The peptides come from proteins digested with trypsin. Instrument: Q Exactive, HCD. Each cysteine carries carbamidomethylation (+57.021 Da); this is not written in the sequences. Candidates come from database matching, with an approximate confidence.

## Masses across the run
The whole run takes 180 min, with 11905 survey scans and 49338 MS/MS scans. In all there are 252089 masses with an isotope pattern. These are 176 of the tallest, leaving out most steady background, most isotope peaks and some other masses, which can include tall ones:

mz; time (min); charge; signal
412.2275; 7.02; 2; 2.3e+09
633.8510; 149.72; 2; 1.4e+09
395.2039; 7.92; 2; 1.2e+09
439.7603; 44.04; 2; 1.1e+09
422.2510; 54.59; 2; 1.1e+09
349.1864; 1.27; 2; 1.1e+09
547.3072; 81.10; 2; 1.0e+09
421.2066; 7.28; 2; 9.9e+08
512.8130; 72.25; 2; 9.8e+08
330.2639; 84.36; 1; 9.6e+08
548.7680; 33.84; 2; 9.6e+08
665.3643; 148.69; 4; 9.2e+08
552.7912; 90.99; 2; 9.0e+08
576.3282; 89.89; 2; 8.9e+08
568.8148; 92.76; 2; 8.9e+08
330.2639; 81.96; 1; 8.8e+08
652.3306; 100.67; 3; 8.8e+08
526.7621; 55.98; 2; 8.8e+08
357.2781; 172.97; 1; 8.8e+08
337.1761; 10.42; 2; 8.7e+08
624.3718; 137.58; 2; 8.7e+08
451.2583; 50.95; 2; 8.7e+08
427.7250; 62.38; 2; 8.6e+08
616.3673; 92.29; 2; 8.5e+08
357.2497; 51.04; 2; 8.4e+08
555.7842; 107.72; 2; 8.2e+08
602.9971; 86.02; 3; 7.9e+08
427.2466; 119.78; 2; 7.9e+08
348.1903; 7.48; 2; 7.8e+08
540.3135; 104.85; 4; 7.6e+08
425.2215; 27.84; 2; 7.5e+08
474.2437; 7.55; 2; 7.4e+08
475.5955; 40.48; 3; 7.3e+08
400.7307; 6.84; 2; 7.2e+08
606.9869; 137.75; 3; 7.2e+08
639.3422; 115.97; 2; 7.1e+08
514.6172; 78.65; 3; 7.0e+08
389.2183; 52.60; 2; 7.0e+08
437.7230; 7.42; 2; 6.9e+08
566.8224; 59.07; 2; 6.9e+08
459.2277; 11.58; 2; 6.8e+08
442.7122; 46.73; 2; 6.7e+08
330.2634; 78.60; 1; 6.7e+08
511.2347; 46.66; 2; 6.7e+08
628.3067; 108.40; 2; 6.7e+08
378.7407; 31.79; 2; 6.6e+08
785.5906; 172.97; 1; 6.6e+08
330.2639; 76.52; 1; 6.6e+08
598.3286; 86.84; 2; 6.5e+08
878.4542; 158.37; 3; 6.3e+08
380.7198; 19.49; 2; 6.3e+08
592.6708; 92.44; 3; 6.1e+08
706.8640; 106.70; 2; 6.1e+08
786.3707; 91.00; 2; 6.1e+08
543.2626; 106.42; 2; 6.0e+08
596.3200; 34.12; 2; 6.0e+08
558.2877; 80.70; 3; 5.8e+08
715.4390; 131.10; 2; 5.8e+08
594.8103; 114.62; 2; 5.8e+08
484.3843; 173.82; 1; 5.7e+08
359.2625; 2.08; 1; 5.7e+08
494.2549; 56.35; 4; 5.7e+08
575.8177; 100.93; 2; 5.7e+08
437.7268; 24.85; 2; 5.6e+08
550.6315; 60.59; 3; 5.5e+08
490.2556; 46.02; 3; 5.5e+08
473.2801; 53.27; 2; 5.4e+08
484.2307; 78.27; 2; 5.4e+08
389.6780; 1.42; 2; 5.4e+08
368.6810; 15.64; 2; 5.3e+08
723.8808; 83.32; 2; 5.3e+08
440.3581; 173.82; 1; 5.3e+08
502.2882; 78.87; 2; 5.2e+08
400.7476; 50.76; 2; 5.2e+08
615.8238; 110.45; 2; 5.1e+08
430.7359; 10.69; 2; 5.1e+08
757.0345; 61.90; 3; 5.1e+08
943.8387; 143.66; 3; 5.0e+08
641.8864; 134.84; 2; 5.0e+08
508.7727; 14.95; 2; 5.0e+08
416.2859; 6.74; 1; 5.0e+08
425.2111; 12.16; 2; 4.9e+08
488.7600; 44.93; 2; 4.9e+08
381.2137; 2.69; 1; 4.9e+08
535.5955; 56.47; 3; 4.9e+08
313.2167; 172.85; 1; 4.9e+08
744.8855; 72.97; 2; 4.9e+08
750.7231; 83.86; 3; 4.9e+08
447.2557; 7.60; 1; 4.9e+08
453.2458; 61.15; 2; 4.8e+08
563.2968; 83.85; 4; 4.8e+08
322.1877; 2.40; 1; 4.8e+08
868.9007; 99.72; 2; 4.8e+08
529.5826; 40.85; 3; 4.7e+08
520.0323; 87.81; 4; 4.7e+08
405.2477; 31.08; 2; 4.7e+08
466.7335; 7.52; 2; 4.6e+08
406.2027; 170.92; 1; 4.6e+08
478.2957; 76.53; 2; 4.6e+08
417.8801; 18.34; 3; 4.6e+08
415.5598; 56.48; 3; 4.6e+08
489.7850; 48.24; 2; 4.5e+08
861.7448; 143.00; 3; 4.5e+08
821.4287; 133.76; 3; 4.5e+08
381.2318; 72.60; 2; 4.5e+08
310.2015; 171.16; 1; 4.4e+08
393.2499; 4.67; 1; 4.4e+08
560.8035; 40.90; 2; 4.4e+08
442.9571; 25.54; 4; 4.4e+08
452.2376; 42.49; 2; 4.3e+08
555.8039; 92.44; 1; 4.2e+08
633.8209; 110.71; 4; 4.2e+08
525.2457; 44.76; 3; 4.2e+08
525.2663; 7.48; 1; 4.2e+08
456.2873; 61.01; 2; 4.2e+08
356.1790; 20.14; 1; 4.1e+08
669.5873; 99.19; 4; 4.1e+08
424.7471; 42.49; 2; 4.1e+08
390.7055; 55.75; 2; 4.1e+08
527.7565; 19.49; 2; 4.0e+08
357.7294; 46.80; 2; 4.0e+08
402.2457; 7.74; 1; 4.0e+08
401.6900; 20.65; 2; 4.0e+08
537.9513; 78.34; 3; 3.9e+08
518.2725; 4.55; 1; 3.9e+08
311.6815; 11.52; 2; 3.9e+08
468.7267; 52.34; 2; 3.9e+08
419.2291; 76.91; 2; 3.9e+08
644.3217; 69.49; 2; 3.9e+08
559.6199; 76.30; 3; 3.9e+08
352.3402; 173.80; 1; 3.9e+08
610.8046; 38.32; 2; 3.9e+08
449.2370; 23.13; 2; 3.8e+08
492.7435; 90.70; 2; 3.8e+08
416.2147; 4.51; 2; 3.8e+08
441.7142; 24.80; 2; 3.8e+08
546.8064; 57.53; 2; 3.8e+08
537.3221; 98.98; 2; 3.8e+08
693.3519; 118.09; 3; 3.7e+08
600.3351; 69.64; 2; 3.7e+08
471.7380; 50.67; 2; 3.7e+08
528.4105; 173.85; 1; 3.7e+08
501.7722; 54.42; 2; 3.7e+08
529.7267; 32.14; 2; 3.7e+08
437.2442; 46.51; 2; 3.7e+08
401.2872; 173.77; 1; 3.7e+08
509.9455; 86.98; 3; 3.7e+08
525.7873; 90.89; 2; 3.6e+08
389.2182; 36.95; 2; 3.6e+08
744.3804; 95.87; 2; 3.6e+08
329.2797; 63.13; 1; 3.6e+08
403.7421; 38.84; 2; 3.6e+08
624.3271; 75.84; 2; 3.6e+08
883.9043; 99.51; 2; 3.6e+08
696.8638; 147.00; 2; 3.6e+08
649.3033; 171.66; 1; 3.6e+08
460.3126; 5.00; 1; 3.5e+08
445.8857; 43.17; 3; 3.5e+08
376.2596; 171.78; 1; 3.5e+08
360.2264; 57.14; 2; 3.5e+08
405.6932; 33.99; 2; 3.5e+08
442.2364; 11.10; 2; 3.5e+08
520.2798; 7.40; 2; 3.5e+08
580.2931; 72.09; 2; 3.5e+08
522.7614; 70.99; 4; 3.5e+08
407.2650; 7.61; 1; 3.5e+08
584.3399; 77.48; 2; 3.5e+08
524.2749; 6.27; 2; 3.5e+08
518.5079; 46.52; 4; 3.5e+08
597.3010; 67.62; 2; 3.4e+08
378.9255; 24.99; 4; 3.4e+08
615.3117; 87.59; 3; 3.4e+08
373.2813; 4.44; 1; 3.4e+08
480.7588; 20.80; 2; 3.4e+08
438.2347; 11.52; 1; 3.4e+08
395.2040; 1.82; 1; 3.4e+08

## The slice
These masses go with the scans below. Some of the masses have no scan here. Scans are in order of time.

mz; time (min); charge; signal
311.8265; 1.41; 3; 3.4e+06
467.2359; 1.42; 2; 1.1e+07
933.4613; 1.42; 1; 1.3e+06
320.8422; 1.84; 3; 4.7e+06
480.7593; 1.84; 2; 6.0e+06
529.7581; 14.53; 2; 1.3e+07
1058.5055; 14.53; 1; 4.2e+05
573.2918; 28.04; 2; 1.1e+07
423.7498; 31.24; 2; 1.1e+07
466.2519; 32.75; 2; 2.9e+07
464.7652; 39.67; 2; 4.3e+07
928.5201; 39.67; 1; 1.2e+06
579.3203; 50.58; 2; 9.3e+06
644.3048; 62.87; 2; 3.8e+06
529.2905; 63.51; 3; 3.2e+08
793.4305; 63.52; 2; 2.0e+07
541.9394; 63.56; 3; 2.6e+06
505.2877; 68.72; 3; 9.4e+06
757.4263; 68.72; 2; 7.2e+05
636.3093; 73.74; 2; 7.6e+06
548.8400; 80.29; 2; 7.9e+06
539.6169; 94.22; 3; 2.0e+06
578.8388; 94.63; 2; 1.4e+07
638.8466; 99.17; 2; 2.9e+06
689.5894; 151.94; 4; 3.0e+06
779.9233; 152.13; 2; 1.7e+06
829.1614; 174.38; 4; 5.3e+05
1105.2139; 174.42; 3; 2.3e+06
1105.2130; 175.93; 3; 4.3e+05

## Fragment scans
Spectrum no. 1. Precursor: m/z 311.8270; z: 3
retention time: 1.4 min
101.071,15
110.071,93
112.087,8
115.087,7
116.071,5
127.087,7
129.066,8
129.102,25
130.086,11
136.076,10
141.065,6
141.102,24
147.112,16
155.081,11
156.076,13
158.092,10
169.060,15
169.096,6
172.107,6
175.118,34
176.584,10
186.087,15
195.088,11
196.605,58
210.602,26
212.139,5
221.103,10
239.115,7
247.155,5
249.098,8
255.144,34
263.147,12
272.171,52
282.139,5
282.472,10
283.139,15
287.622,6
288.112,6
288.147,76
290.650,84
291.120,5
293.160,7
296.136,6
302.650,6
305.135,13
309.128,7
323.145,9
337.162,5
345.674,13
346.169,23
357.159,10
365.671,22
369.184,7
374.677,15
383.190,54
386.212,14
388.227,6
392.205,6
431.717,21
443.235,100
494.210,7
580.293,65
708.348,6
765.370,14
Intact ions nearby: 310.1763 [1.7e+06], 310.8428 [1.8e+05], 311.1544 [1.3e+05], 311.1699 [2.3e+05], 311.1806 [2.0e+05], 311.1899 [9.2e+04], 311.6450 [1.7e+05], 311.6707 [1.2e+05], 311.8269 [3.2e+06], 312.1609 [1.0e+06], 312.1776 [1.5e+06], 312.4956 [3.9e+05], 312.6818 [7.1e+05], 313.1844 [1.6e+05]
Assignment: APGQHGNPR - 0.99
Fragment ions: 101.071: Q immonium, 110.071: H immonium, 112.087: R-NH3 immonium, 127.087: internal-PG-CO, 141.102: a2, 155.081: internal-PG, 158.092: y1-NH3, 169.096: b2, 175.118: y1, 186.087: internal-GQ, 195.088: internal-HG, 255.144: y2-NH3, 272.171: y2, 282.139: y5-NH3++, 283.139: internal-PGQ, 288.147: y8+++, 290.650: y5++, 309.128: internal-HGN, 323.145: internal-GQH, 346.169: y6-NH3++, 369.184: y3-NH3, 374.677: y7-NH3++, 383.190: y7++, 386.212: y3, 431.717: y8++, 443.235: y4, 580.293: y5, 708.348: y6, 765.370: y7

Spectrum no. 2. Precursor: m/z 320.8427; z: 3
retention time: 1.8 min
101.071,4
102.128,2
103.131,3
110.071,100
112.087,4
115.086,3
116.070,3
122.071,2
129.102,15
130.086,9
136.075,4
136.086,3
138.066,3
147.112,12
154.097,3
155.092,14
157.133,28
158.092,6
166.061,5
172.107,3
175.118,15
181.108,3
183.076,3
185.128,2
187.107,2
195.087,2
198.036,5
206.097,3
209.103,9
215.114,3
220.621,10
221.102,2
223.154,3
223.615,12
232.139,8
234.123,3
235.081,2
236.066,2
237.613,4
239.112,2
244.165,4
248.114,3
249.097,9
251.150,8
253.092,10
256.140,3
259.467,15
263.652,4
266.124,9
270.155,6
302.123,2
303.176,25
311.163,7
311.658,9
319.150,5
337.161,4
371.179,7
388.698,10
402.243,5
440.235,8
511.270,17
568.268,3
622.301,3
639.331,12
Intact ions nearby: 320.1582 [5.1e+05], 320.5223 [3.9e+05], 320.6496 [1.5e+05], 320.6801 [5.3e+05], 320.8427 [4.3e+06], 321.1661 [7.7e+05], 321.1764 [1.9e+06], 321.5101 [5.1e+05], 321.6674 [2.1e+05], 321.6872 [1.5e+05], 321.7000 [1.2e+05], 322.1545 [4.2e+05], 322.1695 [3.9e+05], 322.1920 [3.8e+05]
Assignment: ALHQAHAGR - 0.99
Fragment ions: 101.071: Q immonium, 110.071: H immonium, 112.087: R-NH3 immonium, 157.133: a2, 158.092: y1-NH3, 175.118: y1, 181.108: internal-AH-CO, 185.128: b2, 209.103: internal-AH, 215.114: y2-NH3, 220.621: y4++, 223.154: internal-LH-CO, 232.139: y2, 251.150: internal-LH, 256.140: y5++, 259.467: y7+++, 266.124: internal-HQ, 303.176: y3, 311.658: y6-NH3++, 337.161: internal-HQA, 388.698: y7++, 440.235: y4, 511.270: y5, 622.301: y6-NH3, 639.331: y6

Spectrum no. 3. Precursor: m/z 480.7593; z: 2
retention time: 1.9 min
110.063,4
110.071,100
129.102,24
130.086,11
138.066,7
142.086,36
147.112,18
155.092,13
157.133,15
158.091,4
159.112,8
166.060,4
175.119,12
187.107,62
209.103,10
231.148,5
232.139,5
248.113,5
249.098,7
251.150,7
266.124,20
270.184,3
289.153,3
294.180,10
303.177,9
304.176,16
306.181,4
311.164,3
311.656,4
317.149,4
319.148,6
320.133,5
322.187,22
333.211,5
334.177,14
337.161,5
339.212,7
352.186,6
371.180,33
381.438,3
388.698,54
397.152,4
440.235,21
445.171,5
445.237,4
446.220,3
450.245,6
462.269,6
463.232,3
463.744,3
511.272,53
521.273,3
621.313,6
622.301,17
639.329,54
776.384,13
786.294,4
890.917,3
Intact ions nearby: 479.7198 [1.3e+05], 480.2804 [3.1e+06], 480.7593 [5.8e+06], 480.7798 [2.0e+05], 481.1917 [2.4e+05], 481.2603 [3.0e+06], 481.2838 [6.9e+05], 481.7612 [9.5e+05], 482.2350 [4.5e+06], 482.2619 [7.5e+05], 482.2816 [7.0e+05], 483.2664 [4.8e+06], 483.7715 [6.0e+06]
Same neutral mass as scan 2, in a different charge state and at about the same time. The peaks in common include scan 2's y1, y2, y3, y4, y5, y6 and y7++.
Assignment: ALHQAHAGR - 0.99
Fragment ions: 110.071: H immonium, 157.133: a2, 158.091: y1-NH3, 175.119: y1, 209.103: internal-AH, 232.139: y2, 251.150: internal-LH, 266.124: internal-HQ, 303.177: y3, 304.176: b3-H2O, 311.656: y6-NH3++, 322.187: b3, 337.161: internal-HQA, 388.698: y7++, 440.235: y4, 445.237: y8++, 450.245: b4, 511.272: y5, 622.301: y6-NH3, 639.329: y6, 776.384: y7

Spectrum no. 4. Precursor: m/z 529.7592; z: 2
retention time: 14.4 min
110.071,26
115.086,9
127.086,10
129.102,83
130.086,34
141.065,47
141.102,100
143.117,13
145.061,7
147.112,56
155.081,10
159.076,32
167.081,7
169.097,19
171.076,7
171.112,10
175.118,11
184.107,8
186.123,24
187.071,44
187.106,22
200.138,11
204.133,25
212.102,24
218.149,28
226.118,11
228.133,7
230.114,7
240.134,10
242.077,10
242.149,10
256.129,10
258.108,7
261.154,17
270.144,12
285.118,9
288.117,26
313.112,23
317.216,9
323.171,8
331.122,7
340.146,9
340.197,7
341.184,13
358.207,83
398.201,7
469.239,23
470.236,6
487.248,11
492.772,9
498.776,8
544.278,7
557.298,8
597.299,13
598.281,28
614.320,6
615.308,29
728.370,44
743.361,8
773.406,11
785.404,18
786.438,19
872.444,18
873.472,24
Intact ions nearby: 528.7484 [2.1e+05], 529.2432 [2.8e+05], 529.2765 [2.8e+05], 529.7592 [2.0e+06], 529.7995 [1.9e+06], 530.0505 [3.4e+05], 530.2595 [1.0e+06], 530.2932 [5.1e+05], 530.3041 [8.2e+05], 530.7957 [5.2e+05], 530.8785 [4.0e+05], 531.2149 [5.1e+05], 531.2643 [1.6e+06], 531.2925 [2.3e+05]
Assignment: ADSGIQEPNK - 0.99
Fragment ions: 129.102: y1-H2O, 130.086: y1-NH3, 147.112: y1, 159.076: a2, 187.071: b2, 261.154: y2, 313.112: b4-H2O, 331.122: b4, 340.197: y3-H2O, 341.184: y3-NH3, 358.207: y3, 469.239: y4-H2O, 487.248: y4, 597.299: y5-H2O, 598.281: y5-NH3, 615.308: y5, 872.444: y8

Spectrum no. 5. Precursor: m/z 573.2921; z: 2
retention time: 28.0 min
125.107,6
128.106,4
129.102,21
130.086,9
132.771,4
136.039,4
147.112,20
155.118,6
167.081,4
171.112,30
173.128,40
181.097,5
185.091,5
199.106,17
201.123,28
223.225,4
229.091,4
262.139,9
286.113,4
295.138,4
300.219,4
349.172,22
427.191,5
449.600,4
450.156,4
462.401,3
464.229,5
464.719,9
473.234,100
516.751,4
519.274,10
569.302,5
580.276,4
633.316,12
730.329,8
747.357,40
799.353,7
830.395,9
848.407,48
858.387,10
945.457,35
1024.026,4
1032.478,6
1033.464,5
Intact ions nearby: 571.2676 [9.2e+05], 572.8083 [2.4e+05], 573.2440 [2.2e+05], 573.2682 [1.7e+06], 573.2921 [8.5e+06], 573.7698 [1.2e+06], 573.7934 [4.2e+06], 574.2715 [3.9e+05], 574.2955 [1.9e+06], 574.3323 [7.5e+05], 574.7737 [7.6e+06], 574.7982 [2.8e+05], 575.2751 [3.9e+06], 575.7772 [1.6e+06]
Assignment: LSPTNNGLSDK - 0.99
Fragment ions: 129.102: y1-H2O, 130.086: y1-NH3, 147.112: y1, 167.081: internal-SP-H2O, 171.112: internal-GL, 173.128: a2, 181.097: internal-PT-H2O, 185.091: internal-SP, 199.106: internal-PT, 201.123: b2, 229.091: internal-NN, 262.139: y2, 286.113: internal-NNG, 349.172: y3, 427.191: internal-PTNN, 464.229: y9-H2O++, 464.719: y9-NH3++, 473.234: y9++, 516.751: y10++, 519.274: y5, 633.316: y6, 730.329: y7-NH3, 747.357: y7, 830.395: y8-H2O, 848.407: y8, 945.457: y9

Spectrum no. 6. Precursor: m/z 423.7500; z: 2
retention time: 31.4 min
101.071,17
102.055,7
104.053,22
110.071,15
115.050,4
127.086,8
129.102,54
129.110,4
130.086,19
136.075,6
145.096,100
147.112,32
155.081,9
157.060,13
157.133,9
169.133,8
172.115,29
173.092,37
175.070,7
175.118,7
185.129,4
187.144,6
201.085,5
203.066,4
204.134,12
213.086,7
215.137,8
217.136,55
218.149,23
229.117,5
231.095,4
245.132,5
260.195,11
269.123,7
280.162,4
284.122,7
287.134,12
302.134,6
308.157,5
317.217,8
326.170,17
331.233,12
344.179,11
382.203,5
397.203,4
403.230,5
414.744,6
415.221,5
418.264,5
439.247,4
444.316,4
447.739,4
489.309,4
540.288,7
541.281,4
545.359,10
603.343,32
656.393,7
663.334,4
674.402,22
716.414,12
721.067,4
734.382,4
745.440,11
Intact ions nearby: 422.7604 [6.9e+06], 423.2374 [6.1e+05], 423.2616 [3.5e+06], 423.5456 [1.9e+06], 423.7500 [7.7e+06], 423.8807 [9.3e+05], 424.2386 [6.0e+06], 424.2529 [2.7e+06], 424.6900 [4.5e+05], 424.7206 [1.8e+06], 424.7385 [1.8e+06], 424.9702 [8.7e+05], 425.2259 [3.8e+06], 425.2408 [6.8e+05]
Assignment: TAETLLAK - 0.99
Fragment ions: 102.055: E immonium, 129.102: y1-H2O, 130.086: y1-NH3, 145.096: a2, 147.112: y1, 155.081: b2-H2O, 173.092: b2, 218.149: y2, 284.122: b3-H2O, 302.134: b3, 326.170: internal-ETL-H2O, 331.233: y3, 344.179: internal-ETL, 414.744: parent-H2O++, 444.316: y4, 545.359: y5, 656.393: y6-H2O, 674.402: y6, 745.440: y7

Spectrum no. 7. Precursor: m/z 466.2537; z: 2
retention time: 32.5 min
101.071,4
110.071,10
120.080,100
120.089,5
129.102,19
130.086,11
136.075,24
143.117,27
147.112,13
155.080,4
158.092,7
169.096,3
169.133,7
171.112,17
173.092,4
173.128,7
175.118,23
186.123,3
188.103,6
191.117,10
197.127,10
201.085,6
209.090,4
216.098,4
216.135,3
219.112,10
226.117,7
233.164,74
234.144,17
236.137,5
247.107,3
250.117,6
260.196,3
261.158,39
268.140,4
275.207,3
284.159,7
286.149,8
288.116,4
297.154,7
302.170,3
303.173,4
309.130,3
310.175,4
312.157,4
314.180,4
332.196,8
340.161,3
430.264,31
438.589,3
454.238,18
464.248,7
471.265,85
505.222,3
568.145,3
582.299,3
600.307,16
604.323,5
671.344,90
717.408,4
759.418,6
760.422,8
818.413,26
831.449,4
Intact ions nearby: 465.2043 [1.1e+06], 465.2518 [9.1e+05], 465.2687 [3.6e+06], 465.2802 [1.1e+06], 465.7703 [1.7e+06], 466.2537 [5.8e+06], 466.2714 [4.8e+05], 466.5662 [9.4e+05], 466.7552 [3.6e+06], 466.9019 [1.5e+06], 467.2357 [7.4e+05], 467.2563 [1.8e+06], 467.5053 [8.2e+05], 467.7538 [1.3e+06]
Assignment: IFAEPAQR - 0.99
Fragment ions: 101.071: Q immonium, 120.080: F immonium, 158.092: y1-NH3, 169.096: internal-PA, 173.092: internal-AE-CO, 175.118: y1, 191.117: internal-FA-CO, 201.085: internal-AE, 219.112: internal-FA, 233.164: a2, 236.137: y4++, 261.158: b2, 286.149: y2-NH3, 297.154: internal-PAQ, 303.173: y2, 332.196: b3, 454.238: y4-NH3, 471.265: y4, 582.299: y5-H2O, 600.307: y5, 671.344: y6, 818.413: y7

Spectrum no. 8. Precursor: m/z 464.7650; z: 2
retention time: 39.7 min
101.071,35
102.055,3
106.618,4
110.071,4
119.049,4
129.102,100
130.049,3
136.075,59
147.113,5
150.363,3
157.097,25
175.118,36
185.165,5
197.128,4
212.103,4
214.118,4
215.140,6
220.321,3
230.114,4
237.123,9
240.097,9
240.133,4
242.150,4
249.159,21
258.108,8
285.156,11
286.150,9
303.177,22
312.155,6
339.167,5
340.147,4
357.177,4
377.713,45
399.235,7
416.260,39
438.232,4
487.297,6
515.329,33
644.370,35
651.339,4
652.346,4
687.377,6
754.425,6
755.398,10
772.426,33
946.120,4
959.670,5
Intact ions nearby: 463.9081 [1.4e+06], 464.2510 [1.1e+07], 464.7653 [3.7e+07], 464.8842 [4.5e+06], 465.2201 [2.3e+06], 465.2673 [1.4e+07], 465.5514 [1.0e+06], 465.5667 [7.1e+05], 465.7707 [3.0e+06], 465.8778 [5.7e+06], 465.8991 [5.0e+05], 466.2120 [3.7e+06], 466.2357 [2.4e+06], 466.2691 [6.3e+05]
Assignment: GVQEVLQR - 0.99
Fragment ions: 101.071: Q immonium, 102.055: E immonium, 129.102: a2, 157.097: b2, 175.118: y1, 230.114: internal-QE-CO, 240.097: internal-QE-H2O, 242.150: internal-LQ, 258.108: internal-QE, 285.156: b3, 286.150: y2-NH3, 303.177: y2, 339.167: internal-VQE-H2O, 357.177: internal-VQE, 377.713: y6-H2O++, 399.235: y3-NH3, 416.260: y3, 515.329: y4, 644.370: y5, 754.425: y6-H2O, 755.398: y6-NH3, 772.426: y6

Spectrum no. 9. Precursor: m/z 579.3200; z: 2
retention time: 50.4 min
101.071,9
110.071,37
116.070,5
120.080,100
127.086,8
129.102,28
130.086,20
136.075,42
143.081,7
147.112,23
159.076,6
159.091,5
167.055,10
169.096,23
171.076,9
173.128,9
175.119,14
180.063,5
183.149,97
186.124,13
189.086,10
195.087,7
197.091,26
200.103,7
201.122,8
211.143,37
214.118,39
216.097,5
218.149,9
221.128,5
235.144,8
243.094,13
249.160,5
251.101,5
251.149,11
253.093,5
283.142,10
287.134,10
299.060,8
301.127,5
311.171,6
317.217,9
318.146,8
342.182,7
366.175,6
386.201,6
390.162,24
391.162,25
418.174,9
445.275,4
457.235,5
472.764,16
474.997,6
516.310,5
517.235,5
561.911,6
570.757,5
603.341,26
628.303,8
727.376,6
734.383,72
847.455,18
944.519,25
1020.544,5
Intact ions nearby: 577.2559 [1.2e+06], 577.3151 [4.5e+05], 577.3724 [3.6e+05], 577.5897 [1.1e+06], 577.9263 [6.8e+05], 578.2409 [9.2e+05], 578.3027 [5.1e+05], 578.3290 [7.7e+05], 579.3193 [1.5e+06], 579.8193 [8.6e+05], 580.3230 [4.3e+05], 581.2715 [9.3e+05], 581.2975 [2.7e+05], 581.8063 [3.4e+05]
Assignment: VNPIMSAQVAK - 0.99
Fragment ions: 101.071: Q immonium, 129.102: y1-H2O, 130.086: y1-NH3, 147.112: y1, 186.124: a2, 197.091: b2-NH3, 201.122: y2-NH3, 214.118: b2, 218.149: y2, 287.134: internal-SAQ, 311.171: b3, 317.217: y3, 342.182: internal-PIM, 386.201: internal-SAQV, 418.174: internal-MSAQ, 445.275: y4, 472.764: y9++, 516.310: y5, 603.341: y6, 734.383: y7, 944.519: y9

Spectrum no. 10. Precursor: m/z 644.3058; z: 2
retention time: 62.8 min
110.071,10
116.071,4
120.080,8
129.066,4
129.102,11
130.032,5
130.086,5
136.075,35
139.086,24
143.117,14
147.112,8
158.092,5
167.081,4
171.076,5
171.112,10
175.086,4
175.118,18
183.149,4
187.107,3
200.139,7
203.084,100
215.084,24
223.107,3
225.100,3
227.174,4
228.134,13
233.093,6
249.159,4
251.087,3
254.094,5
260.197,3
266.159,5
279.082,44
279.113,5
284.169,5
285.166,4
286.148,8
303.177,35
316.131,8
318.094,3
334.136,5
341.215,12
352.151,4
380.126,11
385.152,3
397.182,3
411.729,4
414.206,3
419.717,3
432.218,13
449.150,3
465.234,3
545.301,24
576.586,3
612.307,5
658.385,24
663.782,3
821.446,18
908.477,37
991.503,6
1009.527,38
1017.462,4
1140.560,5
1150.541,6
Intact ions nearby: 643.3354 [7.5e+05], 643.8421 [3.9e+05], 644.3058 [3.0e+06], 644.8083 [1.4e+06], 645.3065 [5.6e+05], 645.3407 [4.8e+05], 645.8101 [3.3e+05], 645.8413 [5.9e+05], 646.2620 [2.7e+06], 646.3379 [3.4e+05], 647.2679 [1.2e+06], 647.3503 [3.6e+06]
Assignment: M[Oxidation]MTSYIIEQR - 0.90; MM[Oxidation]TSYIIEQR - 0.10
Too few site-determining ions to place the modification firmly.
Fragment ions (best match): 136.075: Y immonium, 158.092: y1-NH3, 175.118: y1, 215.084: b2-CH4SO, 227.174: internal-II, 233.093: internal-MT, 251.087: a2, 279.082: b2, 285.166: y2-H2O, 286.148: y2-NH3, 303.177: y2, 316.131: b3-CH4SO, 334.136: internal-TSY-H2O, 352.151: internal-TSY, 380.126: b3, 414.206: y3-H2O, 432.218: y3, 449.150: b4-H2O, 465.234: internal-TSYI, 545.301: y4, 612.307: parent-CH4SO++, 658.385: y5, 821.446: y6, 908.477: y7, 1009.527: y8, 1140.560: y9

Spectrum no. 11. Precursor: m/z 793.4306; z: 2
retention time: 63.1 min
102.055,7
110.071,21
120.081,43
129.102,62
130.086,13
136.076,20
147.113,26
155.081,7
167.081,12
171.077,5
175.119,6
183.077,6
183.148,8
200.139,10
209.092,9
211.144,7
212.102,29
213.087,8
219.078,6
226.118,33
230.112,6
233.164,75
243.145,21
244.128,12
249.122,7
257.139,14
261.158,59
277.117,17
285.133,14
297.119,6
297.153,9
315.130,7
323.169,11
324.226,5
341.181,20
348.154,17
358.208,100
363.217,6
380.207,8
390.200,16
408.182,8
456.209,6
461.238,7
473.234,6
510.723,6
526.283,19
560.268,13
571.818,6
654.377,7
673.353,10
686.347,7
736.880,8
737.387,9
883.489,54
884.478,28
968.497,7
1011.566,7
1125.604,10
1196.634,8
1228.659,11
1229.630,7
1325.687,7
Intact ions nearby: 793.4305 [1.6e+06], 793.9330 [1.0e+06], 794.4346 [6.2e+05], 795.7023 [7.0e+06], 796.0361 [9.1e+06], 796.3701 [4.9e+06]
Assignment: IFEANKPLLSDPNK - 0.99
Fragment ions: 102.055: E immonium, 120.081: F immonium, 129.102: y1-H2O, 130.086: y1-NH3, 147.113: y1, 183.148: internal-PL-CO, 211.144: internal-PL, 212.102: internal-PN, 213.087: internal-DP, 233.164: a2, 243.145: b2-H2O, 244.128: y2-NH3, 249.122: internal-FE-CO, 261.158: b2, 277.117: internal-FE, 297.119: internal-EAN-H2O, 315.130: internal-EAN, 324.226: internal-PLL, 341.181: y3-NH3, 348.154: internal-FEA, 358.208: y3, 390.200: b3, 456.209: y4-NH3, 461.238: b4, 473.234: y4, 526.283: internal-PLLSD, 560.268: y5, 673.353: y6, 686.347: b6-NH3, 736.880: y13++, 737.387: y13++ isotope, 883.489: y8, 1011.566: y9, 1125.604: y10, 1228.659: b11, 1325.687: b12

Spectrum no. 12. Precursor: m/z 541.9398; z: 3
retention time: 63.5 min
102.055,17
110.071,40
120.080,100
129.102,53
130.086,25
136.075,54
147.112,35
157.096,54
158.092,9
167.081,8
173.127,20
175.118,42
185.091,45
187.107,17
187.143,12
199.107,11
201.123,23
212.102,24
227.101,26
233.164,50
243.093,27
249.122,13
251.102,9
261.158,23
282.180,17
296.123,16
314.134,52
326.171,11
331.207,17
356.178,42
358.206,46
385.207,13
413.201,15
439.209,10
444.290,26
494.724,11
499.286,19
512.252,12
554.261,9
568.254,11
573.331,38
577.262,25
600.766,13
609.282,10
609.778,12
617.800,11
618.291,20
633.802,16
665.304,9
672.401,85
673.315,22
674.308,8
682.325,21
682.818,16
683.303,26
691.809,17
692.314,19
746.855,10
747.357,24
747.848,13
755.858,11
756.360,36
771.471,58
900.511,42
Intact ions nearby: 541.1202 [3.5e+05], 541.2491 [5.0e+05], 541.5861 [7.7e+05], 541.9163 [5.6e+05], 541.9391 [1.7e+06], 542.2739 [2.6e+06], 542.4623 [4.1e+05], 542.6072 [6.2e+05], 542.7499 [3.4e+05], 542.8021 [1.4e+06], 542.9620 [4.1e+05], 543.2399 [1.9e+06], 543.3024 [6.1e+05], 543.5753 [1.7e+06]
Assignment: IFEANKPLLSDPNK, carrying a calcium ion in place of two protons (+37.947 Da) at an undetermined site - 0.40; other - 0.60
Fragment ions: 102.055: E immonium, 120.080: F immonium, 129.102: y1-H2O, 130.086: y1-NH3, 147.112: y1, 233.164: a2, 261.158: b2, 358.206: y3, 609.282: y11-NH3++, 609.778: y11-NH3++ isotope, 617.800: y11++, 633.802: b11++, 673.315: b12-H2O++, 682.325: b12++, 746.855: y13-H2O++, 755.858: y13++

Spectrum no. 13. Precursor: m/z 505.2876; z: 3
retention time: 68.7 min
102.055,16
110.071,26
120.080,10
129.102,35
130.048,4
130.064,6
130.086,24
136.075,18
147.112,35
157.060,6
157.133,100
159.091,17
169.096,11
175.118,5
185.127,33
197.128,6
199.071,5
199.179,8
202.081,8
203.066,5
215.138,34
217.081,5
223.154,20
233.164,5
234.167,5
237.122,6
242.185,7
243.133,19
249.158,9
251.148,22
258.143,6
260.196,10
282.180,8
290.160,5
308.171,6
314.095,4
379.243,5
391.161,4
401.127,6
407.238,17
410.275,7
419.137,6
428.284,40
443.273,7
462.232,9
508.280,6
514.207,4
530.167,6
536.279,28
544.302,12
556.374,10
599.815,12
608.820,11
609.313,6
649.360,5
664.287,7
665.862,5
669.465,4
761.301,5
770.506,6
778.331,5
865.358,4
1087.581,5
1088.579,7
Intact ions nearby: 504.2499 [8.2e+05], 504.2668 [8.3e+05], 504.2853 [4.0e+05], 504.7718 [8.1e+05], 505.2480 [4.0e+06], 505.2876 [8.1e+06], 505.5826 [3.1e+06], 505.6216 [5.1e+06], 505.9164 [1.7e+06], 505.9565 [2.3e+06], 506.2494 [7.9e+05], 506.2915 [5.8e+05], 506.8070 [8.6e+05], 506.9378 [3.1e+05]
Assignment: ALIESDDTLKPALK - 0.99
Fragment ions: 102.055: E immonium, 129.102: y1-H2O, 130.086: y1-NH3, 147.112: y1, 157.133: a2, 185.127: b2, 242.185: y2-H2O, 260.196: y2, 282.180: internal-PAL, 410.275: y4-H2O, 419.137: internal-SDDT, 428.284: y4, 443.273: y8++, 544.302: y10++, 556.374: y5, 599.815: y11-H2O++, 608.820: y11++, 669.465: y6, 770.506: y7, 1087.581: y10, 1088.579: y10 isotope

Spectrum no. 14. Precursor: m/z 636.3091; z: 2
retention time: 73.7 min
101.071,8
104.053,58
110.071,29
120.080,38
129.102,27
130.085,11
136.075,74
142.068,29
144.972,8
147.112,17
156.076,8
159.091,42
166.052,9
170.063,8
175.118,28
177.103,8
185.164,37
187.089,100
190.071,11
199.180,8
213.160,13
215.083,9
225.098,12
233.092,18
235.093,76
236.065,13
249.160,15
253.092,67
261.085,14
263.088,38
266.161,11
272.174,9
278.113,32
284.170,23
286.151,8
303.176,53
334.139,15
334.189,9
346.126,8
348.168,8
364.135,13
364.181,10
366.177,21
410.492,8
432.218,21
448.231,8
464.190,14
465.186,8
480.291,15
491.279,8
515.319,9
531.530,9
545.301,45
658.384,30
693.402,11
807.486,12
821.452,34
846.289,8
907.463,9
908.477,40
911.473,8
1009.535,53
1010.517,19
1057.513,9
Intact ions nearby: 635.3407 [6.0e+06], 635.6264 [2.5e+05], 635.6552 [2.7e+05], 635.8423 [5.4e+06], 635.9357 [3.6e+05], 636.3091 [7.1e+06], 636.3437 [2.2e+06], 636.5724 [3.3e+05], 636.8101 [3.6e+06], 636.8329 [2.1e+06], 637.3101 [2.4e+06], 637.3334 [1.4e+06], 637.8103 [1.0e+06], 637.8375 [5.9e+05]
Against scan 10, the neutral mass is about 15.99 Da lighter. The peaks in common include scan 10's y1, y2, y3, y4, y5, y6, y7 and y8. Moved by the same mass: that scan's b2 to 263.088, b3 to 364.135.
Assignment: MMTSYIIEQR - 0.99
Fragment ions: 101.071: Q immonium, 104.053: M immonium, 136.075: Y immonium, 175.118: y1, 215.083: internal-MT-H2O, 233.092: internal-MT, 235.093: a2, 263.088: b2, 286.151: y2-NH3, 303.176: y2, 346.126: b3-H2O, 364.135: b3, 432.218: y3, 545.301: y4, 658.384: y5, 821.452: y6, 908.477: y7, 1009.535: y8

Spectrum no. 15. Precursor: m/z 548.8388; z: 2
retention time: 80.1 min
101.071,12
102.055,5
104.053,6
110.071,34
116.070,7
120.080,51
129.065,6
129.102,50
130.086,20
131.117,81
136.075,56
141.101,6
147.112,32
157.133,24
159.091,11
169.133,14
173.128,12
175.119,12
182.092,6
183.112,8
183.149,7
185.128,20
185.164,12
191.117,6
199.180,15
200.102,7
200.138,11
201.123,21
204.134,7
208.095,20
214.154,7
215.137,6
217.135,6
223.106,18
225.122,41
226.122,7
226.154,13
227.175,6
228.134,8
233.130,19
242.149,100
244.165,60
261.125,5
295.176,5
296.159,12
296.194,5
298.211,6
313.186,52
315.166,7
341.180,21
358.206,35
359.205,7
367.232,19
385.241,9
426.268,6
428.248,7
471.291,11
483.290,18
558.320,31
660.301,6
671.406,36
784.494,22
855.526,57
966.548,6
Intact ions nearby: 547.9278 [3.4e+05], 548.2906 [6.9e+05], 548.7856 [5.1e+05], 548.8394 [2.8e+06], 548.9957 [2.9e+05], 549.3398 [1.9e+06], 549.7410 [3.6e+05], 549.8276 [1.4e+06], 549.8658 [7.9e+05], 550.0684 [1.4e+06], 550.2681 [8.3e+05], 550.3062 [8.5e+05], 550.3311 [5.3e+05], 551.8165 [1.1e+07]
Assignment: LQALLSINPK - 0.99
Fragment ions: 101.071: Q immonium, 129.102: y1-H2O, 130.086: y1-NH3, 147.112: y1, 157.133: internal-AL-CO, 173.128: internal-LS-CO, 183.112: internal-LS-H2O, 185.128: internal-AL, 199.180: internal-LL-CO, 200.102: internal-QA, 200.138: internal-IN-CO, 201.123: internal-LS, 214.154: a2, 225.122: b2-NH3, 226.154: y2-H2O, 227.175: internal-LL, 228.134: internal-IN, 242.149: b2, 244.165: y2, 295.176: b3-H2O, 296.159: b3-NH3, 298.211: internal-ALL, 313.186: b3, 315.166: internal-SIN, 341.180: y3-NH3, 358.206: y3, 385.241: internal-ALLS, 426.268: b4, 428.248: internal-LSIN, 471.291: y4, 483.290: y9-H2O++, 558.320: y5, 671.406: y6, 784.494: y7, 855.526: y8

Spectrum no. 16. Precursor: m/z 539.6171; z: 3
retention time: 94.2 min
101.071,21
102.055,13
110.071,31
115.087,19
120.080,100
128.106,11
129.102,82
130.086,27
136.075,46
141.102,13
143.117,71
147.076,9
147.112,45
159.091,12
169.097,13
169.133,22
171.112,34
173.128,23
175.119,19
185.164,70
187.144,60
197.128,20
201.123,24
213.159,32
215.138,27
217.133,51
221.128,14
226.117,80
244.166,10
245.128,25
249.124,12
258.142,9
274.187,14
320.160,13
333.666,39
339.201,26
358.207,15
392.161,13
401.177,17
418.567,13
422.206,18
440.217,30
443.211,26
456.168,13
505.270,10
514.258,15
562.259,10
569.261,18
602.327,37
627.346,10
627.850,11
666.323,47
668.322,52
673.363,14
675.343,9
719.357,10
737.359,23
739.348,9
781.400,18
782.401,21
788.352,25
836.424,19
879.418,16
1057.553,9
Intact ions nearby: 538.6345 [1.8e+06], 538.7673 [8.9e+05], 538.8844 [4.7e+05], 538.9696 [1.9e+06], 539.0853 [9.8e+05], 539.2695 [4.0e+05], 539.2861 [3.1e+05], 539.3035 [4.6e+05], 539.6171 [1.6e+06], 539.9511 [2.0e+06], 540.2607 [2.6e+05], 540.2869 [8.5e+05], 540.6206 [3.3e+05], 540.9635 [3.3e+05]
Assignment: unidentified

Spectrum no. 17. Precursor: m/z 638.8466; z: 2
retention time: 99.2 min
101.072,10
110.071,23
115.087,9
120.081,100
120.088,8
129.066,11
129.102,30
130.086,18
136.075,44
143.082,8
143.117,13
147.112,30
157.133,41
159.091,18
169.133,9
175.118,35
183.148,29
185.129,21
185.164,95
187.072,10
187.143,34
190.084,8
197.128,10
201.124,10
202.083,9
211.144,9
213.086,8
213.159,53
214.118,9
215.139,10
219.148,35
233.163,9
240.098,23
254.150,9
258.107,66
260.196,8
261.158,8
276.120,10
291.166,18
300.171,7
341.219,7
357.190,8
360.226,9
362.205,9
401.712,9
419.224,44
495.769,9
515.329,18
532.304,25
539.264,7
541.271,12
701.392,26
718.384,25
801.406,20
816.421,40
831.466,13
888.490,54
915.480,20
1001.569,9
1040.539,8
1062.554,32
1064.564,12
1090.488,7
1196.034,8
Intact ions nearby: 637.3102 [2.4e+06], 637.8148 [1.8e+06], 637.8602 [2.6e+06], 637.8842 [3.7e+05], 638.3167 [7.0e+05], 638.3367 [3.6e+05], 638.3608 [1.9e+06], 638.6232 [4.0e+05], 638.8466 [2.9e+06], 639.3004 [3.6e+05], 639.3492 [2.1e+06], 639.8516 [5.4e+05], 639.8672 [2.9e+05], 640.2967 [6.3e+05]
Assignment: SSTIGLWIGAGSK - 0.99
Fragment ions: 129.102: y1-H2O, 130.086: y1-NH3, 147.112: y1, 159.091: W immonium, 258.107: b3-H2O, 276.120: b3, 291.166: y3, 357.190: internal-GLW, 362.205: y4, 419.224: y5, 532.304: y6, 718.384: y7, 831.466: y8, 888.490: y9, 915.480: b9, 1001.569: y10

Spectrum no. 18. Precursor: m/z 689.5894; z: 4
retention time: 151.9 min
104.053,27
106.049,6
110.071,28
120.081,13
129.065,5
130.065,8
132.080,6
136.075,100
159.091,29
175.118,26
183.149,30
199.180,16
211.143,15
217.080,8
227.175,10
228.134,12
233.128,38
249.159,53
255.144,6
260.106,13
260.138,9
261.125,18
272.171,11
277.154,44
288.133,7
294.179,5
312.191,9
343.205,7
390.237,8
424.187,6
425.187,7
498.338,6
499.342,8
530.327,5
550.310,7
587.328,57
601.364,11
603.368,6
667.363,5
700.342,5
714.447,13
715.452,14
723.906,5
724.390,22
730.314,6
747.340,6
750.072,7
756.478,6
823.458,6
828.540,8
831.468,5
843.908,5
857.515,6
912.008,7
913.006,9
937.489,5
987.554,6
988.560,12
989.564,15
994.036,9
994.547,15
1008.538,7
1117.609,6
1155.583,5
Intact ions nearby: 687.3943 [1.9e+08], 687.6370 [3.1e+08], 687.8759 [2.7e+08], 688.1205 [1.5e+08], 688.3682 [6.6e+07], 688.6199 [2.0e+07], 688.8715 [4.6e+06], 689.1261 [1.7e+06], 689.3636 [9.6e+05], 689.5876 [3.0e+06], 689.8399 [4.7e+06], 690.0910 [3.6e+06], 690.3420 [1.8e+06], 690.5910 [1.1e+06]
Assignment: LNATSEMLPITWNEFANVHPFAPR - 0.90
Fragment ions: 104.053: M immonium, 110.071: H immonium, 120.081: F immonium, 159.091: W immonium, 175.118: y1, 228.134: b2, 255.144: y2-NH3, 272.171: y2, 294.179: internal-PIT-H2O, 312.191: internal-PIT, 343.205: y3, 587.328: y5, 724.390: y6, 730.314: b7-NH3, 747.340: b7, 823.458: y7, 937.489: y8, 1008.538: y9, 1155.583: y10

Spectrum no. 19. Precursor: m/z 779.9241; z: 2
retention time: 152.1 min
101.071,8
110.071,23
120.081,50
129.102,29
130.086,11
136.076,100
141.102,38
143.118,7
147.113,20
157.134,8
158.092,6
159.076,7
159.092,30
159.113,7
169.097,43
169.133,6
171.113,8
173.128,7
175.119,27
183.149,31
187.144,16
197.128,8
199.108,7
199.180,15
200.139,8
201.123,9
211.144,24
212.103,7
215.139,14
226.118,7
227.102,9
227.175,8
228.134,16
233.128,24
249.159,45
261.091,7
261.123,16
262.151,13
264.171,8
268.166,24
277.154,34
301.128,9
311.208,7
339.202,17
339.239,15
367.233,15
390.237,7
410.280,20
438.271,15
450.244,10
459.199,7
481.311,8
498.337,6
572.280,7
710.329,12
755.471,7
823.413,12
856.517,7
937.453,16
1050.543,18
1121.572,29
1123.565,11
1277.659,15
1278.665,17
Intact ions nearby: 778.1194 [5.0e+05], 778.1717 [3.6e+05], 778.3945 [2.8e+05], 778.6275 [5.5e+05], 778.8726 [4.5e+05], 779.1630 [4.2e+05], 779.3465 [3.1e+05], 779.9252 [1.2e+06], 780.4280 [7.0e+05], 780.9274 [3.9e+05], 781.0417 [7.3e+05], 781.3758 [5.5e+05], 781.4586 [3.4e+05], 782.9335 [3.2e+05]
Assignment: APLGVALNLMEAGFR - 0.99
Fragment ions: 120.081: F immonium, 141.102: a2, 158.092: y1-NH3, 169.097: b2, 175.119: y1, 228.134: internal-GVA, 264.171: b3-H2O, 268.166: internal-PLG, 311.208: a4, 339.202: b4, 367.233: internal-PLGV, 438.271: b5, 450.244: y4, 710.329: y6, 823.413: y7, 937.453: y8, 1050.543: y9, 1121.572: y10, 1277.659: y12, 1278.665: y12 isotope

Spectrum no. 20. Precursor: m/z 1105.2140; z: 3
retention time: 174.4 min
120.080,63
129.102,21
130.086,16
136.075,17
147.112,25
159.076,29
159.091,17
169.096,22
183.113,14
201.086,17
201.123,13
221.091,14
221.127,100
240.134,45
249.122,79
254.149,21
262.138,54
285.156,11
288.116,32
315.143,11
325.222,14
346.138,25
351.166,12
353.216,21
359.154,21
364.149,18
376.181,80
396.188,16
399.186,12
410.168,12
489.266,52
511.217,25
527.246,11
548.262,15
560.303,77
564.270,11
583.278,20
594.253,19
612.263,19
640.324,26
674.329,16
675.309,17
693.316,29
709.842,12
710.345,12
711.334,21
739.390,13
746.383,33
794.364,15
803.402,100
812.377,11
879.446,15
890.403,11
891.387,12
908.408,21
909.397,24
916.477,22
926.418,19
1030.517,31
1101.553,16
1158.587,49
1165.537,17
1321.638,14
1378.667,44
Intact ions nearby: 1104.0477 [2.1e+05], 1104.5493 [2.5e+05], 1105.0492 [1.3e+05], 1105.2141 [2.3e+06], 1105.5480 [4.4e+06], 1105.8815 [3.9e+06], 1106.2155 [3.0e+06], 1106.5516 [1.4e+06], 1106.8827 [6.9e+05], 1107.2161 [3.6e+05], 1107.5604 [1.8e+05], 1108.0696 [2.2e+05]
Assignment: TFFDTVTNPAAISAEVGTLGYGANIGWALNDK - 0.99
Fragment ions: 120.080: F immonium, 129.102: y1-H2O, 130.086: y1-NH3, 136.075: Y immonium, 147.112: y1, 159.076: internal-SA, 159.091: W immonium, 169.096: internal-PA, 183.113: internal-TV-H2O, 201.086: internal-AE, 201.123: internal-TV, 221.091: internal-GY, 221.127: a2, 240.134: internal-PAA, 249.122: b2, 262.138: y2, 285.156: internal-NIG, 288.116: internal-SAE, 315.143: internal-GWA, 346.138: internal-FDT-H2O, 353.216: internal-PAAI, 359.154: y3-NH3, 364.149: internal-FDT, 376.181: y3, 396.188: b3, 410.168: internal-FFD, 489.266: y4, 511.217: b4, 560.303: y5, 594.253: b5-H2O, 612.263: b5, 693.316: b6-H2O, 711.334: b6, 746.383: y6, 794.364: b7-H2O, 803.402: y7, 812.377: b7, 908.408: b8-H2O, 909.397: b8-NH3, 916.477: y8, 926.418: b8, 1030.517: y9, 1101.553: y10, 1158.587: y11, 1165.537: b11, 1321.638: y12, 1378.667: y13

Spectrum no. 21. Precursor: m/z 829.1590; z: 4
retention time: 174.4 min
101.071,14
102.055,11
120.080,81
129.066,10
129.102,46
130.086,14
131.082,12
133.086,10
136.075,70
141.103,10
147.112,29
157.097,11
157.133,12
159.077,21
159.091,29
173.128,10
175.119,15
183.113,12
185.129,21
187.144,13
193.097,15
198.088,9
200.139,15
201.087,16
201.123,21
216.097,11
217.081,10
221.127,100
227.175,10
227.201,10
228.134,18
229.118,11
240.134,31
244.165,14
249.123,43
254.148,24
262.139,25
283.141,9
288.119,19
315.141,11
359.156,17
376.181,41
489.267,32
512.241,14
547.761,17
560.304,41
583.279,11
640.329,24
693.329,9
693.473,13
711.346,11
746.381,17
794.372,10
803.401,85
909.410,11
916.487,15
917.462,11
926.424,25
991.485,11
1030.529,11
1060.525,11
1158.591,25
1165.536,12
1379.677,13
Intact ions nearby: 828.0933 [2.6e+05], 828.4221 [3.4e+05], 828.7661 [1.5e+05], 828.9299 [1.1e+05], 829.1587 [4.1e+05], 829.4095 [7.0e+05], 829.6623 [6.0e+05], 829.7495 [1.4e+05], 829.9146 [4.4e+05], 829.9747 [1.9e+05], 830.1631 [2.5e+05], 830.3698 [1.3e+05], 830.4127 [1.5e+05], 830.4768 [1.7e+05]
Same neutral mass as scan 20, at another charge and at about the same time. The peaks in common include that scan's y3, y4, y5, y6, y7, y8, y9 and y11.
Assignment: TFFDTVTNPAAISAEVGTLGYGANIGWALNDK - 0.90
Fragment ions: 101.071: internal-GA-CO, 102.055: E immonium, 120.080: F immonium, 129.066: internal-GA, 129.102: y1-H2O, 130.086: y1-NH3, 131.082: internal-SA-CO, 136.075: Y immonium, 147.112: y1, 157.097: internal-VG, 157.133: internal-AI-CO, 159.077: internal-SA, 159.091: W immonium, 173.128: internal-TV-CO, 183.113: internal-TV-H2O, 185.129: internal-AI, 198.088: internal-TN-H2O, 200.139: internal-NI-CO, 201.087: internal-AE, 201.123: internal-TV, 216.097: internal-TN, 217.081: internal-DT, 221.127: a2, 228.134: internal-NI, 229.118: internal-EV, 240.134: internal-PAA, 249.123: b2, 262.139: y2, 283.141: internal-NPA, 288.119: internal-SAE, 359.156: y3-NH3, 376.181: y3, 489.267: y4, 560.304: y5, 693.329: b6-H2O, 746.381: y6, 794.372: b7-H2O, 803.401: y7, 909.410: b8-NH3, 916.487: y8, 926.424: b8, 1030.529: y9, 1158.591: y11, 1165.536: b11

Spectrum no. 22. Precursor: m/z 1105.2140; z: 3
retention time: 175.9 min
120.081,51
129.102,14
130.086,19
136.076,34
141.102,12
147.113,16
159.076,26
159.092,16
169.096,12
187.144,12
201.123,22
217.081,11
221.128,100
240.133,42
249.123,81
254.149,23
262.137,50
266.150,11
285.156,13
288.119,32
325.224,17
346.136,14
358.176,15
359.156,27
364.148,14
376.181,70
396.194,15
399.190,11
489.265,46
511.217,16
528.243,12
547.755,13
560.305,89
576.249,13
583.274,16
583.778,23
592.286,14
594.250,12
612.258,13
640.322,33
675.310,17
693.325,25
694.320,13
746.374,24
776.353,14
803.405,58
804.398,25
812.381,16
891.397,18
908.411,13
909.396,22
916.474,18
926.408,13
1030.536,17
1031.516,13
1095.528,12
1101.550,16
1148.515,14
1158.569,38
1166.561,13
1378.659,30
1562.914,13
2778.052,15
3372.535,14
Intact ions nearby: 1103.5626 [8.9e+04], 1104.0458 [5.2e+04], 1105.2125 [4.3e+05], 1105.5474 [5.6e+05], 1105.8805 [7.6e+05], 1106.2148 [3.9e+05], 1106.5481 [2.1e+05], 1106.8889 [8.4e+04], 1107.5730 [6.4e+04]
Same precursor as scan 20, but 2 min later. Recurring here: scan 20's y5, y6, y7, y8, y9, y10, y11 and y13.
Assignment: TFFDTVTNPAAISAEVGTLGYGANIGWALNDK - 0.99
Fragment ions: 120.081: F immonium, 129.102: y1-H2O, 130.086: y1-NH3, 136.076: Y immonium, 141.102: internal-PA-CO, 147.113: y1, 159.076: internal-SA, 159.092: W immonium, 169.096: internal-PA, 201.123: internal-TV, 217.081: internal-DT, 221.128: a2, 240.133: internal-PAA, 249.123: b2, 262.137: y2, 285.156: internal-NIG, 288.119: internal-SAE, 346.136: internal-FDT-H2O, 358.176: y3-H2O, 359.156: y3-NH3, 364.148: internal-FDT, 376.181: y3, 396.194: b3, 489.265: y4, 511.217: b4, 560.305: y5, 594.250: b5-H2O, 612.258: b5, 693.325: b6-H2O, 746.374: y6, 803.405: y7, 812.381: b7, 908.411: b8-H2O, 909.396: b8-NH3, 916.474: y8, 926.408: b8, 1030.536: y9, 1101.550: y10, 1148.515: b11-NH3, 1158.569: y11, 1378.659: y13

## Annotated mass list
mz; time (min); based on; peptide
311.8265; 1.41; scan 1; APGQHGNPR
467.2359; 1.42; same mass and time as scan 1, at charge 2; APGQHGNPR
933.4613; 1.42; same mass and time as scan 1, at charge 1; APGQHGNPR
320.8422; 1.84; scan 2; ALHQAHAGR
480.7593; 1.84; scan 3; ALHQAHAGR
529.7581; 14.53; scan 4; ADSGIQEPNK
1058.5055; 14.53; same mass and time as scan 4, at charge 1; ADSGIQEPNK
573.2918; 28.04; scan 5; LSPTNNGLSDK
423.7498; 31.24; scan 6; TAETLLAK
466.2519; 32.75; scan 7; IFAEPAQR
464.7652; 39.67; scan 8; GVQEVLQR
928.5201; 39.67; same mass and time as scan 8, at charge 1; GVQEVLQR
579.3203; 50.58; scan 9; VNPIMSAQVAK
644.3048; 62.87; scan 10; M[Oxidation]MTSYIIEQR (site uncertain)
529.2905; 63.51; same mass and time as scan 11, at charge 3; IFEANKPLLSDPNK
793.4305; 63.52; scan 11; IFEANKPLLSDPNK
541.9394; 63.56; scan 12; IFEANKPLLSDPNK and a calcium ion in place of two protons (+37.947 Da), position not fixed by the fragments (only a guess)
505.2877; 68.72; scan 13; ALIESDDTLKPALK
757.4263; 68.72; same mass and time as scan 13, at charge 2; ALIESDDTLKPALK
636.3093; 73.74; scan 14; MMTSYIIEQR
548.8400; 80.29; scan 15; LQALLSINPK
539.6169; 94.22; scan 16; no label
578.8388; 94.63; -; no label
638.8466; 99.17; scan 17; SSTIGLWIGAGSK
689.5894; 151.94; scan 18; LNATSEMLPITWNEFANVHPFAPR
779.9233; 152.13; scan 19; APLGVALNLMEAGFR
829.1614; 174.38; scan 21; TFFDTVTNPAAISAEVGTLGYGANIGWALNDK
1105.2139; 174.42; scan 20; TFFDTVTNPAAISAEVGTLGYGANIGWALNDK
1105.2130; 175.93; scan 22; TFFDTVTNPAAISAEVGTLGYGANIGWALNDK